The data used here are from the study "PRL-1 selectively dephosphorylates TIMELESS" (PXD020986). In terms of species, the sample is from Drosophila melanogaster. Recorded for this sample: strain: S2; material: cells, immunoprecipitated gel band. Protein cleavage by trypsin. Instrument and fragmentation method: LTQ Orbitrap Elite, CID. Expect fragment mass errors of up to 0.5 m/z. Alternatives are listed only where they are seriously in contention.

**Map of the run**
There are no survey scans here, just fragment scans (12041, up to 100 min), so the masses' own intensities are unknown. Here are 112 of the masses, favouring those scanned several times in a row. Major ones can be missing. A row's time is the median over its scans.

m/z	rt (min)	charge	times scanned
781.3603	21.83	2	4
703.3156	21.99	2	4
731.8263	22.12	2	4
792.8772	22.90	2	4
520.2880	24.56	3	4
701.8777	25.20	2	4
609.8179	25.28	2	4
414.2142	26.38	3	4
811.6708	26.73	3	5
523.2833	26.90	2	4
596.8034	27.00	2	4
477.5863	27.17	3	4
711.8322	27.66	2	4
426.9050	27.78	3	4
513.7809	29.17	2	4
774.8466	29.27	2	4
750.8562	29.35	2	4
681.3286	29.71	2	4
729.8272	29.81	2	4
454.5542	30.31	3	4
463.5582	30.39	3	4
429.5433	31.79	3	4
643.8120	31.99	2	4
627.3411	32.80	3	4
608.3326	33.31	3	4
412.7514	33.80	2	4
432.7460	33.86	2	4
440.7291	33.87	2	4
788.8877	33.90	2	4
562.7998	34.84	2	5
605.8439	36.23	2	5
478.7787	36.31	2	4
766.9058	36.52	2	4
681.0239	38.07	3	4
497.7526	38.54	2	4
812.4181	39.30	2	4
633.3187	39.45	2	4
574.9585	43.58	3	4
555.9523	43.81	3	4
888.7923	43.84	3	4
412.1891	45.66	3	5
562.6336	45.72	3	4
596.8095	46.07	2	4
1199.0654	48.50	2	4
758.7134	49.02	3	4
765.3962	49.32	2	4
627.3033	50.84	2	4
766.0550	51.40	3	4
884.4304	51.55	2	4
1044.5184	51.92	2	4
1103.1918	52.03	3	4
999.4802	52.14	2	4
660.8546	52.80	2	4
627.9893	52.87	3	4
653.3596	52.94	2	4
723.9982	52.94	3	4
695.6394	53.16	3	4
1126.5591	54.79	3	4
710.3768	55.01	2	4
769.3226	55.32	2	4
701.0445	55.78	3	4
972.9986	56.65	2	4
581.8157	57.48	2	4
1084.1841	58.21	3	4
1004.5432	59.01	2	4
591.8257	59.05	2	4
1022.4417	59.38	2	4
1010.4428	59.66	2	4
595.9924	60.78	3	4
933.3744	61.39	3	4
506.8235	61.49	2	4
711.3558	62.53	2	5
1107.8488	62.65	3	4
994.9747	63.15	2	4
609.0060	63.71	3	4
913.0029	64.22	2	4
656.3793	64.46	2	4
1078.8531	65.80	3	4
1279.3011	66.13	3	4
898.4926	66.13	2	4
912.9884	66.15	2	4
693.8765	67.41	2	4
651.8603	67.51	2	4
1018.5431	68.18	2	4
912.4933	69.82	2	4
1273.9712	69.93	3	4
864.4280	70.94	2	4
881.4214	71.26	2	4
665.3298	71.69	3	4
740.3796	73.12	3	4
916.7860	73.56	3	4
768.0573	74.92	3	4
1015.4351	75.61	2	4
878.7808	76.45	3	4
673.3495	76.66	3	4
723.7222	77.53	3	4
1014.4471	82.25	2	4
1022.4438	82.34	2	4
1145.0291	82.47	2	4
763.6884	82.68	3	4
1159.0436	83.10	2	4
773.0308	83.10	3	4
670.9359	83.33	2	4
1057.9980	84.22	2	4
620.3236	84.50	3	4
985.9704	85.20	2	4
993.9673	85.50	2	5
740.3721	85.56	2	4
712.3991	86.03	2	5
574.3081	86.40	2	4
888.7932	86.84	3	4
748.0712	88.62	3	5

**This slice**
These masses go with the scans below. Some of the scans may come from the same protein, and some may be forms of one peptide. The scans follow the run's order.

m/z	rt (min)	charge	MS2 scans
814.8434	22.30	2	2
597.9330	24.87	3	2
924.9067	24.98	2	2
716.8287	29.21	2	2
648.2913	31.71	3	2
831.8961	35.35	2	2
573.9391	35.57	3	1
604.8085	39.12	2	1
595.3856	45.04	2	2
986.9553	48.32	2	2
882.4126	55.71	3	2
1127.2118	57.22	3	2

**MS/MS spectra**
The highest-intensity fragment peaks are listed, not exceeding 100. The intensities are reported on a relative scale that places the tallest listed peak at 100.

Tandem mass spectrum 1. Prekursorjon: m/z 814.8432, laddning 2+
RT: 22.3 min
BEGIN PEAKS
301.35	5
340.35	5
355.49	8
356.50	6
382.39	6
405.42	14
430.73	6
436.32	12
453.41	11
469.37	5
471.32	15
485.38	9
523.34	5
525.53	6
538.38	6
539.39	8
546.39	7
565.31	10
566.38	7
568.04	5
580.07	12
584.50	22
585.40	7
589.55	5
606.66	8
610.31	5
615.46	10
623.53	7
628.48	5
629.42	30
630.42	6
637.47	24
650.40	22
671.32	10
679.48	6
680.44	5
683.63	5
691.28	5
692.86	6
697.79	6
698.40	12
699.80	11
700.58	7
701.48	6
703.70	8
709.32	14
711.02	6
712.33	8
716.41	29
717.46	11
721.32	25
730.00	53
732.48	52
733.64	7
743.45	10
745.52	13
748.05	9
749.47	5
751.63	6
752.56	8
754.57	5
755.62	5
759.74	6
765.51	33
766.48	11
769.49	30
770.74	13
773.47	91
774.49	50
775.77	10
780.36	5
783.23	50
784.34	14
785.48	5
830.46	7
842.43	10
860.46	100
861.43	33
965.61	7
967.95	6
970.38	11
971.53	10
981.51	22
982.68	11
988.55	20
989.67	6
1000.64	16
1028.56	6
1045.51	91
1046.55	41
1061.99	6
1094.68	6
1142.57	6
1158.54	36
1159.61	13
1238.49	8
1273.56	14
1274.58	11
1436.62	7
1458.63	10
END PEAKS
Peaks accounted for: 469.37 [y3], 629.42 [y4], 716.41 [y5], 773.47 [y6], 860.46 [y7], 988.55 [y8], 1045.51 [y9], 523.34 [y9(2+)], 1158.54 [y10], 580.07 [y10(2+)], 1273.56 [y11], 637.47 [y11(2+)], 1458.63 [y13], 730.00 [y13(2+)], 471.32 [b5], 584.50 [b6], 769.49 [b8], 1000.64 [b11], 698.40 [y5-H2O], 842.43 [y7-H2O], 1028.56 [y9-NH3], 453.41 [b5-H2O], 623.53 [b7-H2O], 751.63 [b8-H2O], 752.56 [b8-NH3], 1142.57 [b12-H2O], 1436.62 [b14-H2O], 585.40 [b6+i], 630.42 [y4+i], 717.46 [y5+i], 774.49 [y6+i], 861.43 [y7+i], 989.67 [y8+i], 1046.55 [y9+i], 1159.61 [y10+i], 1274.58 [y11+i]
Matches:
* AVGQDLGQSGSC[Carbamidomethyl]M[Oxidation]M[Oxidation]R, 99%
From: Viking, isoform A (vkg, Q9VMV5)

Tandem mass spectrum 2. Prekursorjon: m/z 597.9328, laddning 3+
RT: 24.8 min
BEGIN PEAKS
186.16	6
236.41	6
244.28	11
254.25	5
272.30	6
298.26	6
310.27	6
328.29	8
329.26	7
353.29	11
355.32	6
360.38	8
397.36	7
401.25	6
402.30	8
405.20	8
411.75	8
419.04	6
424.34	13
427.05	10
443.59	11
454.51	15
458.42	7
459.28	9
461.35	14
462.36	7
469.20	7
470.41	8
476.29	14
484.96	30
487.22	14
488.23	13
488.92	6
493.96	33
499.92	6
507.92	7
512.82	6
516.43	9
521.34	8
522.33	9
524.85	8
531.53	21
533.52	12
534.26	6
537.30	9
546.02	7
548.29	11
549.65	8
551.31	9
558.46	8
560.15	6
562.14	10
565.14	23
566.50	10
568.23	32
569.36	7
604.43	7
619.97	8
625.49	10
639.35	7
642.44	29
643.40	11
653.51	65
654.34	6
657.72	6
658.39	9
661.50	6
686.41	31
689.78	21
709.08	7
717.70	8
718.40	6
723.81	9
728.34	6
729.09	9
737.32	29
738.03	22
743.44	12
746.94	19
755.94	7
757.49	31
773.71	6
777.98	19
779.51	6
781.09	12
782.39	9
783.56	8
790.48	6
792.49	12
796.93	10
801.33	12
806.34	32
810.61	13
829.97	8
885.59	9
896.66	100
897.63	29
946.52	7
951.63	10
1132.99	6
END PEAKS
Peaks accounted for: 360.38 [y3], 642.44 [y6], 757.49 [y7], 885.59 [y9], 443.59 [y9(2+)], 493.96 [y10(2+)], 653.51 [y13(2+)], 810.61 [y16(2+)], 487.22 [b5], 806.34 [b8], 454.51 [b9(2+)], 484.96 [y10-H2O(2+)], 469.20 [b5-H2O], 568.23 [b6-H2O or y5-NH3]
Matches:
* GDQGEVGYTGADGPQGQR, 99%
From: Viking, isoform A (vkg, Q9VMV5)

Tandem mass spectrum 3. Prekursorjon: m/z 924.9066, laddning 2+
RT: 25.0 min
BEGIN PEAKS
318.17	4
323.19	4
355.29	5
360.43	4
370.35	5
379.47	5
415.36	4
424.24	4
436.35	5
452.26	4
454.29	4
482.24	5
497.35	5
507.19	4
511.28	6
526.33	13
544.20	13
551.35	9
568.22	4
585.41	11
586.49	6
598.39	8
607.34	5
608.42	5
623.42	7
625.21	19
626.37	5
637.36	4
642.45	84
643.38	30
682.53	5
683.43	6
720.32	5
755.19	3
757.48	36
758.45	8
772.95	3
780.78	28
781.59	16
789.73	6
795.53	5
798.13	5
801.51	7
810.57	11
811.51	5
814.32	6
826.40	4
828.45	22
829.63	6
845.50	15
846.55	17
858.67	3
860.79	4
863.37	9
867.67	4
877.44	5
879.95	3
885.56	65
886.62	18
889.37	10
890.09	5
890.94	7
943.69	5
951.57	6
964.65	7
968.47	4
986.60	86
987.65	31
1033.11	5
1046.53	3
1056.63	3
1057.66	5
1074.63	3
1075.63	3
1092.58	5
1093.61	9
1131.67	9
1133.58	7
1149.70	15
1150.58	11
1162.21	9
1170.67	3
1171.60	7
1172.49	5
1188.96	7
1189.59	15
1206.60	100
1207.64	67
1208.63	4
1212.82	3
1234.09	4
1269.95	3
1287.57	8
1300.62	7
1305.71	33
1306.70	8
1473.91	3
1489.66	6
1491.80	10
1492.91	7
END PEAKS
Compared with scan 2, the neutral mass is about 57.02 Da heavier. Recurring here: that scan's y3, y6, y7 and y9. Shifted by that mass: scan 2's b5 to 544.20, b8 to 863.37.
Peaks accounted for: 360.43 [y3], 585.41 [y5], 642.45 [y6], 757.48 [y7], 828.45 [y8], 885.56 [y9], 986.60 [y10], 1149.70 [y11], 1206.60 [y12], 1305.71 [y13], 1491.80 [y15], 415.36 [b4], 544.20 [b5], 863.37 [b8], 964.65 [b9], 1092.58 [b11], 1489.66 [b15], 968.47 [y10-H2O], 1131.67 [y11-H2O], 526.33 [b5-H2O], 683.43 [b7-NH3], 845.50 [b8-H2O], 846.55 [b8-NH3], 1074.63 [b11-H2O], 1075.63 [b11-NH3], 810.57 [y16(2+) or y8-H2O], 1189.59 [b12-H2O or y12-NH3], 758.45 [y7+i], 829.63 [y8+i], 886.62 [y9+i], 987.65 [y10+i], 1150.58 [y11+i], 1306.70 [y13+i], 1492.91 [y15+i]
Matches:
* GD[Carbamidomethyl]QGEVGYTGADGPQGQR, 50%
* [Carbamidomethyl]-GDQGEVGYTGADGPQGQR, 10%
* GDQGE[Carbamidomethyl]VGYTGADGPQGQR, 10%
Same sequence; the site is what is uncertain.
From: Viking, isoform A (vkg, Q9VMV5), if the peptide is right

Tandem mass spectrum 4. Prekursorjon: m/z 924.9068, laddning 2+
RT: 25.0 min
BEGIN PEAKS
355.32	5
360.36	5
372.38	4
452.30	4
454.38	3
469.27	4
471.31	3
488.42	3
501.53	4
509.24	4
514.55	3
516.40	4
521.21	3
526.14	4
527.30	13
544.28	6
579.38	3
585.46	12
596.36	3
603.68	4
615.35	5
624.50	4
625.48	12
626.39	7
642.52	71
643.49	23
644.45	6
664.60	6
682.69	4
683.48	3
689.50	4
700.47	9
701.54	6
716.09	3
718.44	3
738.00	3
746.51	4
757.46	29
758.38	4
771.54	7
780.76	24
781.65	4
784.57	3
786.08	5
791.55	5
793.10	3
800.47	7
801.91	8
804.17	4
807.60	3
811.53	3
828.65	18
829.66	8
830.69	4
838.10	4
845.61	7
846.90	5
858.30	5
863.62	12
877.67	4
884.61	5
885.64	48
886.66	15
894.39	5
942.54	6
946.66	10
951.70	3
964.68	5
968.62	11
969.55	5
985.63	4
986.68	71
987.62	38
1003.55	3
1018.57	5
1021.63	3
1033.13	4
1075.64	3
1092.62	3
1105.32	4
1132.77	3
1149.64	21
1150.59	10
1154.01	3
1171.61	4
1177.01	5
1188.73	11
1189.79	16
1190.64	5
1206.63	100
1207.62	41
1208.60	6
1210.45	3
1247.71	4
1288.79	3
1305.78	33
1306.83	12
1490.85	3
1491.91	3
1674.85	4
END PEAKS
Peaks accounted for: 360.36 [y3], 488.42 [y4], 585.46 [y5], 642.52 [y6], 757.46 [y7], 828.65 [y8], 885.64 [y9], 986.68 [y10], 1149.64 [y11], 1206.63 [y12], 1305.78 [y13], 544.28 [b5], 700.47 [b7], 863.62 [b8], 964.68 [b9], 1021.63 [b10], 1092.62 [b11], 1674.85 [b17], 471.31 [y4-NH3], 624.50 [y6-H2O], 811.53 [y8-NH3], 968.62 [y10-H2O], 1132.77 [y11-NH3], 1188.73 [y12-H2O], 1288.79 [y13-NH3], 527.30 [b5-NH3], 845.61 [b8-H2O], 946.66 [b9-H2O], 1003.55 [b10-H2O], 1075.64 [b11-NH3], 1247.71 [b13-NH3], 516.40 [a5], 615.35 [a6], 625.48 [b6-H2O or y6-NH3], 1189.79 [b12-H2O or y12-NH3], 758.38 [y7+i], 829.66 [y8+i], 886.66 [y9+i], 987.62 [y10+i], 1150.59 [y11+i], 1306.83 [y13+i]
Matches:
* GD[Carbamidomethyl]QGEVGYTGADGPQGQR, 35%
* GDQGE[Carbamidomethyl]VGYTGADGPQGQR, 30%
* [Carbamidomethyl]-GDQGEVGYTGADGPQGQR, 5%
Same sequence; the site is what is uncertain.
From: Viking, isoform A (vkg, Q9VMV5), if the peptide is right

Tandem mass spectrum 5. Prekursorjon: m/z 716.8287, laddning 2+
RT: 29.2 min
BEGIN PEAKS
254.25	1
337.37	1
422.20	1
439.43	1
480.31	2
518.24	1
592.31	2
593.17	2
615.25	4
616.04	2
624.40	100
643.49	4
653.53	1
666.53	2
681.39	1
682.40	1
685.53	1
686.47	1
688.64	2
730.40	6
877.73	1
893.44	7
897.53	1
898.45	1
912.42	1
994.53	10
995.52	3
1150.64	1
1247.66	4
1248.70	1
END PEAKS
Peaks accounted for: 480.31 [y4], 643.49 [y5], 730.40 [y6], 893.44 [y7], 994.53 [y8], 1247.66 [y11], 624.40 [y11(2+)], 615.25 [y11-H2O(2+)], 995.52 [y8+i], 1248.70 [y11+i]
Matches:
* GQPGVTYSYSM[Oxidation]AR, 99%
From: Viking, isoform A (vkg, Q9VMV5)

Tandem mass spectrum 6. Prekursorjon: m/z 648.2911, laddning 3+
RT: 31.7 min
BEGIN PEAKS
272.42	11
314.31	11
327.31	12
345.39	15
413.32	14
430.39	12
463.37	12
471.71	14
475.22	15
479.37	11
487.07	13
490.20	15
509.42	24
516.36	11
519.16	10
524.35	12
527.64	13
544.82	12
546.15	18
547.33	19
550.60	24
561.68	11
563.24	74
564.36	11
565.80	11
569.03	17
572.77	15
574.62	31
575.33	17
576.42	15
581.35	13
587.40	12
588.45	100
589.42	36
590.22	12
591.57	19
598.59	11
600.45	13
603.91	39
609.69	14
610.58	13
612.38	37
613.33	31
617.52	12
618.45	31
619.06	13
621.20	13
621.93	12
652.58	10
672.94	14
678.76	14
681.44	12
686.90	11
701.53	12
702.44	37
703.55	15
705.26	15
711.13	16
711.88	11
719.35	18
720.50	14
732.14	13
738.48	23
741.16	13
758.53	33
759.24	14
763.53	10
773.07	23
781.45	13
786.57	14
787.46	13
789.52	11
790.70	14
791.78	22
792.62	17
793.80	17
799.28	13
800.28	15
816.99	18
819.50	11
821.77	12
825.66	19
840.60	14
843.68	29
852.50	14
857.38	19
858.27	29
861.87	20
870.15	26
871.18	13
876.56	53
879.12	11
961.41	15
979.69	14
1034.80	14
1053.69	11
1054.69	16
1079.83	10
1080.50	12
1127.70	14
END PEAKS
Peaks accounted for: 588.45 [y6], 702.44 [y7], 789.52 [y8], 876.56 [y9], 603.91 [y13(2+)], 800.28 [y17(2+)], 843.68 [y18(2+)], 879.12 [y19(2+)], 852.50 [b9], 612.38 [b14-H2O(2+)], 589.42 [y6+i], 703.55 [y7+i]
Matches:
* ADASSGFTDGSASSNPSGSLK, 99%
From: Viking, isoform A (vkg, Q9VMV5)

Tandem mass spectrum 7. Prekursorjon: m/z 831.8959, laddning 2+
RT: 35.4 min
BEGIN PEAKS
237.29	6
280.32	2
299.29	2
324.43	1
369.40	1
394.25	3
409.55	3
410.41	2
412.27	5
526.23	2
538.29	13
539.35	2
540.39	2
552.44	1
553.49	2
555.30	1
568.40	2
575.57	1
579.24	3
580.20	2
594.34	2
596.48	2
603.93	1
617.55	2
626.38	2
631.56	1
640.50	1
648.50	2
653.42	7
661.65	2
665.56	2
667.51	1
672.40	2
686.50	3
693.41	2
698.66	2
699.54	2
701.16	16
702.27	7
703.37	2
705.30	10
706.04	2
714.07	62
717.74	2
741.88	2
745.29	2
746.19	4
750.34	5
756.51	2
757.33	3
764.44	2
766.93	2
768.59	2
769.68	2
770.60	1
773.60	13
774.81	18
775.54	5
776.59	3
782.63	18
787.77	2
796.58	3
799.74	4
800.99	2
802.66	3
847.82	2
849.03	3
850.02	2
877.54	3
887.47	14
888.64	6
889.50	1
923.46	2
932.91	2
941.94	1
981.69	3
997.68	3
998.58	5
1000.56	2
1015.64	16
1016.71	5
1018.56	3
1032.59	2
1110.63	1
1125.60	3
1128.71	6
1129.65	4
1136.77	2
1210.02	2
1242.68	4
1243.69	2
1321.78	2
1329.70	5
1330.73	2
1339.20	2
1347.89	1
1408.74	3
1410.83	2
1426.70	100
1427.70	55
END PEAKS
Peaks accounted for: 538.29 [y4], 653.42 [y5], 887.47 [y7], 1015.64 [y8], 1128.71 [y9], 1242.68 [y10], 1329.70 [y11], 1426.70 [y12], 714.07 [y12(2+)], 782.63 [y13(2+)], 237.29 [b2], 648.50 [b6], 1125.60 [b10], 997.68 [y8-H2O], 998.58 [y8-NH3], 1408.74 [y12-H2O], 773.60 [y13-H2O(2+)], 705.30 [y12-H2O(2+) or y12-NH3(2+)], 539.35 [y4+i], 888.64 [y7+i], 1016.71 [y8+i], 1129.65 [y9+i], 1243.69 [y10+i], 1330.73 [y11+i], 1427.70 [y12+i]
Matches:
* VHPSNLQAYDEYAR, 99%
From: Viking, isoform A (vkg, Q9VMV5)

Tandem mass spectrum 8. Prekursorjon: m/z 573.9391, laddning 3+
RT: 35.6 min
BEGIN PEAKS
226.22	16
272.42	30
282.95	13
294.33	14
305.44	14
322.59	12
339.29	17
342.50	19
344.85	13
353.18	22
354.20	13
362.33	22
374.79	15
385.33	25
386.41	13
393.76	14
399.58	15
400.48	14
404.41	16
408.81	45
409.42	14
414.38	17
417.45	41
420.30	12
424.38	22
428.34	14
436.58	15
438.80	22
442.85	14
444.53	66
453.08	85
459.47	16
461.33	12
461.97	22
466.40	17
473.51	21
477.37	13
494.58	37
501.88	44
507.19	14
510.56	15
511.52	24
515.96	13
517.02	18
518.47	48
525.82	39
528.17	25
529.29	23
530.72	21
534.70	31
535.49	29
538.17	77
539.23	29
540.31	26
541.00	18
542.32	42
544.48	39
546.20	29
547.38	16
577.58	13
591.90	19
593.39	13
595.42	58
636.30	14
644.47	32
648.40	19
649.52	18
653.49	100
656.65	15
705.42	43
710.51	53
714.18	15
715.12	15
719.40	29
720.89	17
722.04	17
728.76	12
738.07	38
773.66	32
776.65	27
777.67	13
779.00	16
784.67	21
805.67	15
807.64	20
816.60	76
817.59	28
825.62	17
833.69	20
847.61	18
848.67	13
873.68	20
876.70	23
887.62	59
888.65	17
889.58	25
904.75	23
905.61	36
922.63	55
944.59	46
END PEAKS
Compared with scan 7, the neutral mass is about 57.02 Da heavier. Shared peaks include scan 7's y4, y5, y7 and y12(2+). Moved by the same mass: that scan's b2 to 294.33, b6 to 705.42.
Peaks accounted for: 409.42 [y3], 538.17 [y4], 653.49 [y5], 816.60 [y6], 887.62 [y7], 444.53 [y7(2+)], 714.18 [y12(2+)], 294.33 [b2], 705.42 [b6], 417.45 [b7(2+)], 453.08 [b8(2+)], 534.70 [b9(2+)], 591.90 [b10(2+)], 738.07 [b12(2+)], 773.66 [b13(2+)], 656.65 [b11(2+) or y11-H2O(2+)], 539.23 [y4+i], 817.59 [y6+i], 888.65 [y7+i]
Matches:
* VH[Carbamidomethyl]PSNLQAYDEYAR, 50%
* [Carbamidomethyl]-VHPSNLQAYDEYAR, 15%
Same sequence; the site is what is uncertain.
From: Viking, isoform A (vkg, Q9VMV5), if the peptide is right

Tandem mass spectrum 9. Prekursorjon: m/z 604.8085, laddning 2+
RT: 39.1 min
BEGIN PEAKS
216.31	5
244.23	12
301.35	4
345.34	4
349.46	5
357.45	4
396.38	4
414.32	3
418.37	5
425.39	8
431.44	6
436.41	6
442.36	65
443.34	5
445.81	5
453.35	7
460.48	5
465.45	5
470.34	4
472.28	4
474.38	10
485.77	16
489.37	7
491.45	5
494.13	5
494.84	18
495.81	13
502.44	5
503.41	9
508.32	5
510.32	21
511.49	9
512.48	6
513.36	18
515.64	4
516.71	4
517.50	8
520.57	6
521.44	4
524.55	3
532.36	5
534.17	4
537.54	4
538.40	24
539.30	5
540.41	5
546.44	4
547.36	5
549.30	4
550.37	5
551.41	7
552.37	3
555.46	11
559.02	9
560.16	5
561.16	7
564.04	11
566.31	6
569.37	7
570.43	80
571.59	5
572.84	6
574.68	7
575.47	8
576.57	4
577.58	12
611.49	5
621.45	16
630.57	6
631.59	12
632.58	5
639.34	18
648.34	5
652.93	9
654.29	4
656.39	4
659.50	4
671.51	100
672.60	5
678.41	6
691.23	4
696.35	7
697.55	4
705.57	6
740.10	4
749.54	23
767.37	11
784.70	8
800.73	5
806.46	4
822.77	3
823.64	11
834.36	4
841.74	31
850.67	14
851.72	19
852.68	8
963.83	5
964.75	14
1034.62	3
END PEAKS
Peaks accounted for: 345.34 [y3], 442.36 [y4], 513.36 [y5], 570.43 [y6], 671.51 [y7], 841.74 [y9], 494.84 [y10(2+)], 538.40 [b5], 639.34 [b6], 696.35 [b7], 767.37 [b8], 1034.62 [b11], 823.64 [y9-H2O], 678.41 [b7-H2O], 510.32 [a5], 425.39 [y4-NH3 or b4], 443.34 [y4+i], 539.30 [b5+i], 571.59 [y6+i], 672.60 [y7+i], 697.55 [b7+i]
Matches:
* GYM[Oxidation]GLTGAPGLR, 99%
From: Viking, isoform A (vkg, Q9VMV5)

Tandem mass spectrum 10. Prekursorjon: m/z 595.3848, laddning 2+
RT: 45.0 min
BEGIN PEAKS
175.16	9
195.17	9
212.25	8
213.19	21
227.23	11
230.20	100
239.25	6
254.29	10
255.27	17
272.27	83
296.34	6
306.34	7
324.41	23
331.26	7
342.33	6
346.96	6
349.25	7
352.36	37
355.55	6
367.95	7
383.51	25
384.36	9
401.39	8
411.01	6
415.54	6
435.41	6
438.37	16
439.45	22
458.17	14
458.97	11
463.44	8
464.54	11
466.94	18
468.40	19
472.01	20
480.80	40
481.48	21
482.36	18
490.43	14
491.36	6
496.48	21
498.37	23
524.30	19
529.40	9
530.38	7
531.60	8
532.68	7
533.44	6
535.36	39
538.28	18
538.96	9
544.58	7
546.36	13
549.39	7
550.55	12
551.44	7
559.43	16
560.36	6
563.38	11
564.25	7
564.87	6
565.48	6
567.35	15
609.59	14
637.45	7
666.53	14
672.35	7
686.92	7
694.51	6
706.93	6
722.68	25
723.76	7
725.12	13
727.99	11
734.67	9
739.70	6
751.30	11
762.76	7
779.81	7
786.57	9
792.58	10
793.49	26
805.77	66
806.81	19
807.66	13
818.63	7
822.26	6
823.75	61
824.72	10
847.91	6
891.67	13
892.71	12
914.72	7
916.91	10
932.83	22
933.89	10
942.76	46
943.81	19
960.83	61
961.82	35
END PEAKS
Peaks accounted for: no ion series assigned
Matches: no confident match

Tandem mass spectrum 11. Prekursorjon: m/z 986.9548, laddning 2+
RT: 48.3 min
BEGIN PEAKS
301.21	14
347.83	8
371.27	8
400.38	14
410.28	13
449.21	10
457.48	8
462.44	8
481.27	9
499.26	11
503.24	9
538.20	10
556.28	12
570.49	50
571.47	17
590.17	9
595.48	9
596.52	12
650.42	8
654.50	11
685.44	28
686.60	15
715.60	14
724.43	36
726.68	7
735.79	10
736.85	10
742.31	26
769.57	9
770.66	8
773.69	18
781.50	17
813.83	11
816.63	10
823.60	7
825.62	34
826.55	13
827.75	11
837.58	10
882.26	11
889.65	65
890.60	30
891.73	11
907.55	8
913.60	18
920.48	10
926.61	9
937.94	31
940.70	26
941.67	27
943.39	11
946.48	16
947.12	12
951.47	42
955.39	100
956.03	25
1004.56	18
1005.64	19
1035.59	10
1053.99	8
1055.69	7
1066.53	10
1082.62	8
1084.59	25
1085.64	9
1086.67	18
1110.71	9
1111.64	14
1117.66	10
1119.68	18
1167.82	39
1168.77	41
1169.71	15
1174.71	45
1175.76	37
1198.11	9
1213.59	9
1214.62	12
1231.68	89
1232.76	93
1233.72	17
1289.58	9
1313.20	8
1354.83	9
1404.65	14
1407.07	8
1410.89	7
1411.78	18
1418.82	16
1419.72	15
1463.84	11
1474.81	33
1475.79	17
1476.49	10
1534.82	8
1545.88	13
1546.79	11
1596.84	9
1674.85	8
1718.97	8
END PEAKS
Peaks accounted for: 301.21 [y3], 400.38 [y4], 570.49 [y6], 685.44 [y7], 889.65 [y9], 1004.56 [y10], 1117.66 [y11], 1174.71 [y12], 1231.68 [y13], 1474.81 [y15], 1545.88 [y16], 773.69 [y16(2+)], 499.26 [b6], 556.28 [b7], 742.31 [b8], 1084.59 [b12], 410.28 [b5-H2O], 481.27 [b6-H2O], 724.43 [b8-H2O], 781.50 [b9-H2O], 951.47 [b11-H2O], 1066.53 [b12-H2O], 571.47 [y6+i], 686.60 [y7+i], 890.60 [y9+i], 1085.64 [b12+i], 1175.76 [y12+i], 1475.79 [y15+i], 1546.79 [y16+i]
Matches:
* GPTGDAGWGGIDGM[Oxidation]DGLVGPK, 99%
From: Viking, isoform A (vkg, Q9VMV5)

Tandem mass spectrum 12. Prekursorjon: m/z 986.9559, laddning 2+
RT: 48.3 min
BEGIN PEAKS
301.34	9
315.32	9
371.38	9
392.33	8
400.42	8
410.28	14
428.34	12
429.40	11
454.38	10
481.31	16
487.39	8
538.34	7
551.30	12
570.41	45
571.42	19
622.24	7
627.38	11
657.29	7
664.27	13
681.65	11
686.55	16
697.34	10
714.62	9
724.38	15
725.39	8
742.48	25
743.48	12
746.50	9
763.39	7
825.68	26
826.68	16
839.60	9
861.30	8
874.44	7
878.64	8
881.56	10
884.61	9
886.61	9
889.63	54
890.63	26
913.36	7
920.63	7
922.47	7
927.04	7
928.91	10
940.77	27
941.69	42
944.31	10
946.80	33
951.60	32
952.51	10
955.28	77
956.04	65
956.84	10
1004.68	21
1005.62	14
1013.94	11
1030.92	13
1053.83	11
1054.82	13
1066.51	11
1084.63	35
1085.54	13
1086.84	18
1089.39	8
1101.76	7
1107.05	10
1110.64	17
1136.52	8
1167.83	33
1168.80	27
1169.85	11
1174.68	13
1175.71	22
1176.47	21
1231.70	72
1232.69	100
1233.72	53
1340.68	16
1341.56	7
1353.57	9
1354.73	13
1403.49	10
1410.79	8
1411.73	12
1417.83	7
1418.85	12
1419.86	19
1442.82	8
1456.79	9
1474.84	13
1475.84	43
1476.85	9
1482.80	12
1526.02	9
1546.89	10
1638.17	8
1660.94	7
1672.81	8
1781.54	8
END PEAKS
Same precursor as scan 11 and at about the same time. The peaks in common include that scan's y3, y4, y6, y9, y10, y12, y13 and y15.
Peaks accounted for: 301.34 [y3], 400.42 [y4], 570.41 [y6], 889.63 [y9], 1004.68 [y10], 1174.68 [y12], 1231.70 [y13], 1417.83 [y14], 1474.84 [y15], 1660.94 [y17], 428.34 [b5], 742.48 [b8], 1084.63 [b12], 1672.81 [b18], 1456.79 [y15-H2O], 410.28 [b5-H2O], 481.31 [b6-H2O], 538.34 [b7-H2O], 724.38 [b8-H2O], 951.60 [b11-H2O], 1066.51 [b12-H2O], 571.42 [y6+i], 725.39 [b8-H2O+i], 743.48 [b8+i], 890.63 [y9+i], 952.51 [b11-H2O+i], 1005.62 [y10+i], 1085.54 [b12+i]
Matches:
* GPTGDAGWGGIDGM[Oxidation]DGLVGPK, 99%
From: Viking, isoform A (vkg, Q9VMV5)

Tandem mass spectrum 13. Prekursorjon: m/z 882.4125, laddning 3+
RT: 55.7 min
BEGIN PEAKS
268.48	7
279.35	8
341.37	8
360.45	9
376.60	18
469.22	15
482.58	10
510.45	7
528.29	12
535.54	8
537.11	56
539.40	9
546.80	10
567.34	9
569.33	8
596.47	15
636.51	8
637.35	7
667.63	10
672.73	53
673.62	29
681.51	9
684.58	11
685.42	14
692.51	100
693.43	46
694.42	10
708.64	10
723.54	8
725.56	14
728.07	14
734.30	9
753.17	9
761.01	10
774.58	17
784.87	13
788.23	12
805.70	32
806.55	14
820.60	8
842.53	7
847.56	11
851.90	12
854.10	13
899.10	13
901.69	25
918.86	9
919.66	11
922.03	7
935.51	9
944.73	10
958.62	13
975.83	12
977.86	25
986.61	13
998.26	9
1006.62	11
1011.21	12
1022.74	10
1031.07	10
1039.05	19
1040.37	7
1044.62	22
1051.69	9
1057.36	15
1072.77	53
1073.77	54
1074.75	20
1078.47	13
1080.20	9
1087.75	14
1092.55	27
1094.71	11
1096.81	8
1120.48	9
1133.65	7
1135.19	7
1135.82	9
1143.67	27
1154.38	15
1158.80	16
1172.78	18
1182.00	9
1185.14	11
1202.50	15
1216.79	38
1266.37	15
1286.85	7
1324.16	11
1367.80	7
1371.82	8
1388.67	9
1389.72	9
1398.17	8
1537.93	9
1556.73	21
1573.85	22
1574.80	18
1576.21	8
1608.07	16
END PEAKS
Peaks accounted for: 360.45 [y3], 692.51 [y6], 805.70 [y7], 918.86 [y8], 975.83 [y9], 1072.77 [y10], 537.11 [y10(2+)], 1039.05 [y21(2+)], 1096.81 [y22(2+)], 1182.00 [y24(2+)], 341.37 [b4], 569.33 [b6], 958.62 [b10], 1087.75 [b11], 1216.79 [b12], 1388.67 [b14], 723.54 [b15(2+)], 1573.85 [b17], 977.86 [b21(2+)], 901.69 [b9 or y8-NH3], 1143.67 [y11 or b24(2+)], 693.43 [y6+i], 806.55 [y7+i], 1389.72 [b14+i], 1574.80 [b17+i]
Matches:
* GEPGLDGFQGEEGDGGAPGLIGFQGQR, 99%
From: Viking, isoform A (vkg, Q9VMV5)

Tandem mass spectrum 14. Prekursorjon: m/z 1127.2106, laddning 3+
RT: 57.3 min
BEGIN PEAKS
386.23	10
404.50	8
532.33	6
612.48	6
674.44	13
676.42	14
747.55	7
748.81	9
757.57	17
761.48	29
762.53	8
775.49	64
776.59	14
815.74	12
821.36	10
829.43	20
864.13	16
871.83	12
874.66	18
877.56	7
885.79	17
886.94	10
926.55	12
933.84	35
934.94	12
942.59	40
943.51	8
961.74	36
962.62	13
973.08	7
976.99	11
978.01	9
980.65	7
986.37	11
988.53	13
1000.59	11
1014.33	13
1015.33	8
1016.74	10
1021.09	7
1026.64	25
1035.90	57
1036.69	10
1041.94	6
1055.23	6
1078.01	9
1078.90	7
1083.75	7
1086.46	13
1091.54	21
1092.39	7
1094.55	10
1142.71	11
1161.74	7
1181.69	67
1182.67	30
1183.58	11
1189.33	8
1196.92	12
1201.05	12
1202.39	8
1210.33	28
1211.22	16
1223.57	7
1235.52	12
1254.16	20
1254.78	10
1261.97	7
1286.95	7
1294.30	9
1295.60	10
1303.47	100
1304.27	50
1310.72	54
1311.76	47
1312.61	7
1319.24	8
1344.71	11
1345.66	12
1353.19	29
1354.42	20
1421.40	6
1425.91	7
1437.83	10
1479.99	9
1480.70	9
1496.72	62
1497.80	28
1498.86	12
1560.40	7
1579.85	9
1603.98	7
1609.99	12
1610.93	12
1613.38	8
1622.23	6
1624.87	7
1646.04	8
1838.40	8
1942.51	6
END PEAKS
Peaks accounted for: 404.50 [y4], 674.44 [y7], 761.48 [y8], 874.66 [y9], 961.74 [y10], 1181.69 [y12], 1310.72 [y13], 1496.72 [y14], 1609.99 [y15], 1254.78 [y23(2+)], 1303.47 [y24(2+)], 1421.40 [y26(2+)], 676.42 [b6], 775.49 [b7], 1000.59 [b9], 829.43 [b15(2+)], 942.59 [b17(2+)], 1035.90 [b18(2+)], 1210.33 [b21(2+)], 1016.74 [b28(3+)], 386.23 [y4-H2O], 1294.30 [y24-H2O(2+)], 1479.99 [b27-H2O(2+)], 747.55 [a7], 1026.64 [y19(2+) or b18-H2O(2+)], 762.53 [y8+i], 776.59 [b7+i], 962.62 [y10+i], 1182.67 [y12+i], 1311.76 [y13+i], 1497.80 [y14+i], 1610.93 [y15+i]
Matches:
* HSQSVHVPQC[Carbamidomethyl]PANTNLLWEGYSLSGNVAASR, 99%
From: Viking, isoform A (vkg, Q9VMV5)

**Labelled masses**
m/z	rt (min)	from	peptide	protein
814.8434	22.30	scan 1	AVGQDLGQSGSC[Carbamidomethyl]M[Oxidation]M[Oxidation]R	vkg
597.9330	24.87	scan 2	GDQGEVGYTGADGPQGQR	vkg
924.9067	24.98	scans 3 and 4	GD[Carbamidomethyl]QGEVGYTGADGPQGQR (uncertain)	vkg, if the peptide is right
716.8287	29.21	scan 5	GQPGVTYSYSM[Oxidation]AR	vkg
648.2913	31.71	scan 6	ADASSGFTDGSASSNPSGSLK	vkg
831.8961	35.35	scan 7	VHPSNLQAYDEYAR	vkg
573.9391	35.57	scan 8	VH[Carbamidomethyl]PSNLQAYDEYAR (uncertain)	vkg, if the peptide is right
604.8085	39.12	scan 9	GYM[Oxidation]GLTGAPGLR	vkg
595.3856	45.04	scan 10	not assigned	-
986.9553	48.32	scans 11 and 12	GPTGDAGWGGIDGM[Oxidation]DGLVGPK	vkg
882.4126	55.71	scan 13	GEPGLDGFQGEEGDGGAPGLIGFQGQR	vkg
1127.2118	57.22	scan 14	HSQSVHVPQC[Carbamidomethyl]PANTNLLWEGYSLSGNVAASR	vkg

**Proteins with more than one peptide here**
- Scans 1, 2, 5, 6, 7, 9, 11, 12, 13 and 14: 9 peptides of Viking, isoform A (vkg, Q9VMV5). These scans cover residues 1392-1425, 1430-1456, 1463-1480, 1484-1495, 1521-1566, 1750-1770 and 1908-1921 of its 1940 residues. Scans 3, 4 and 8 may belong here too.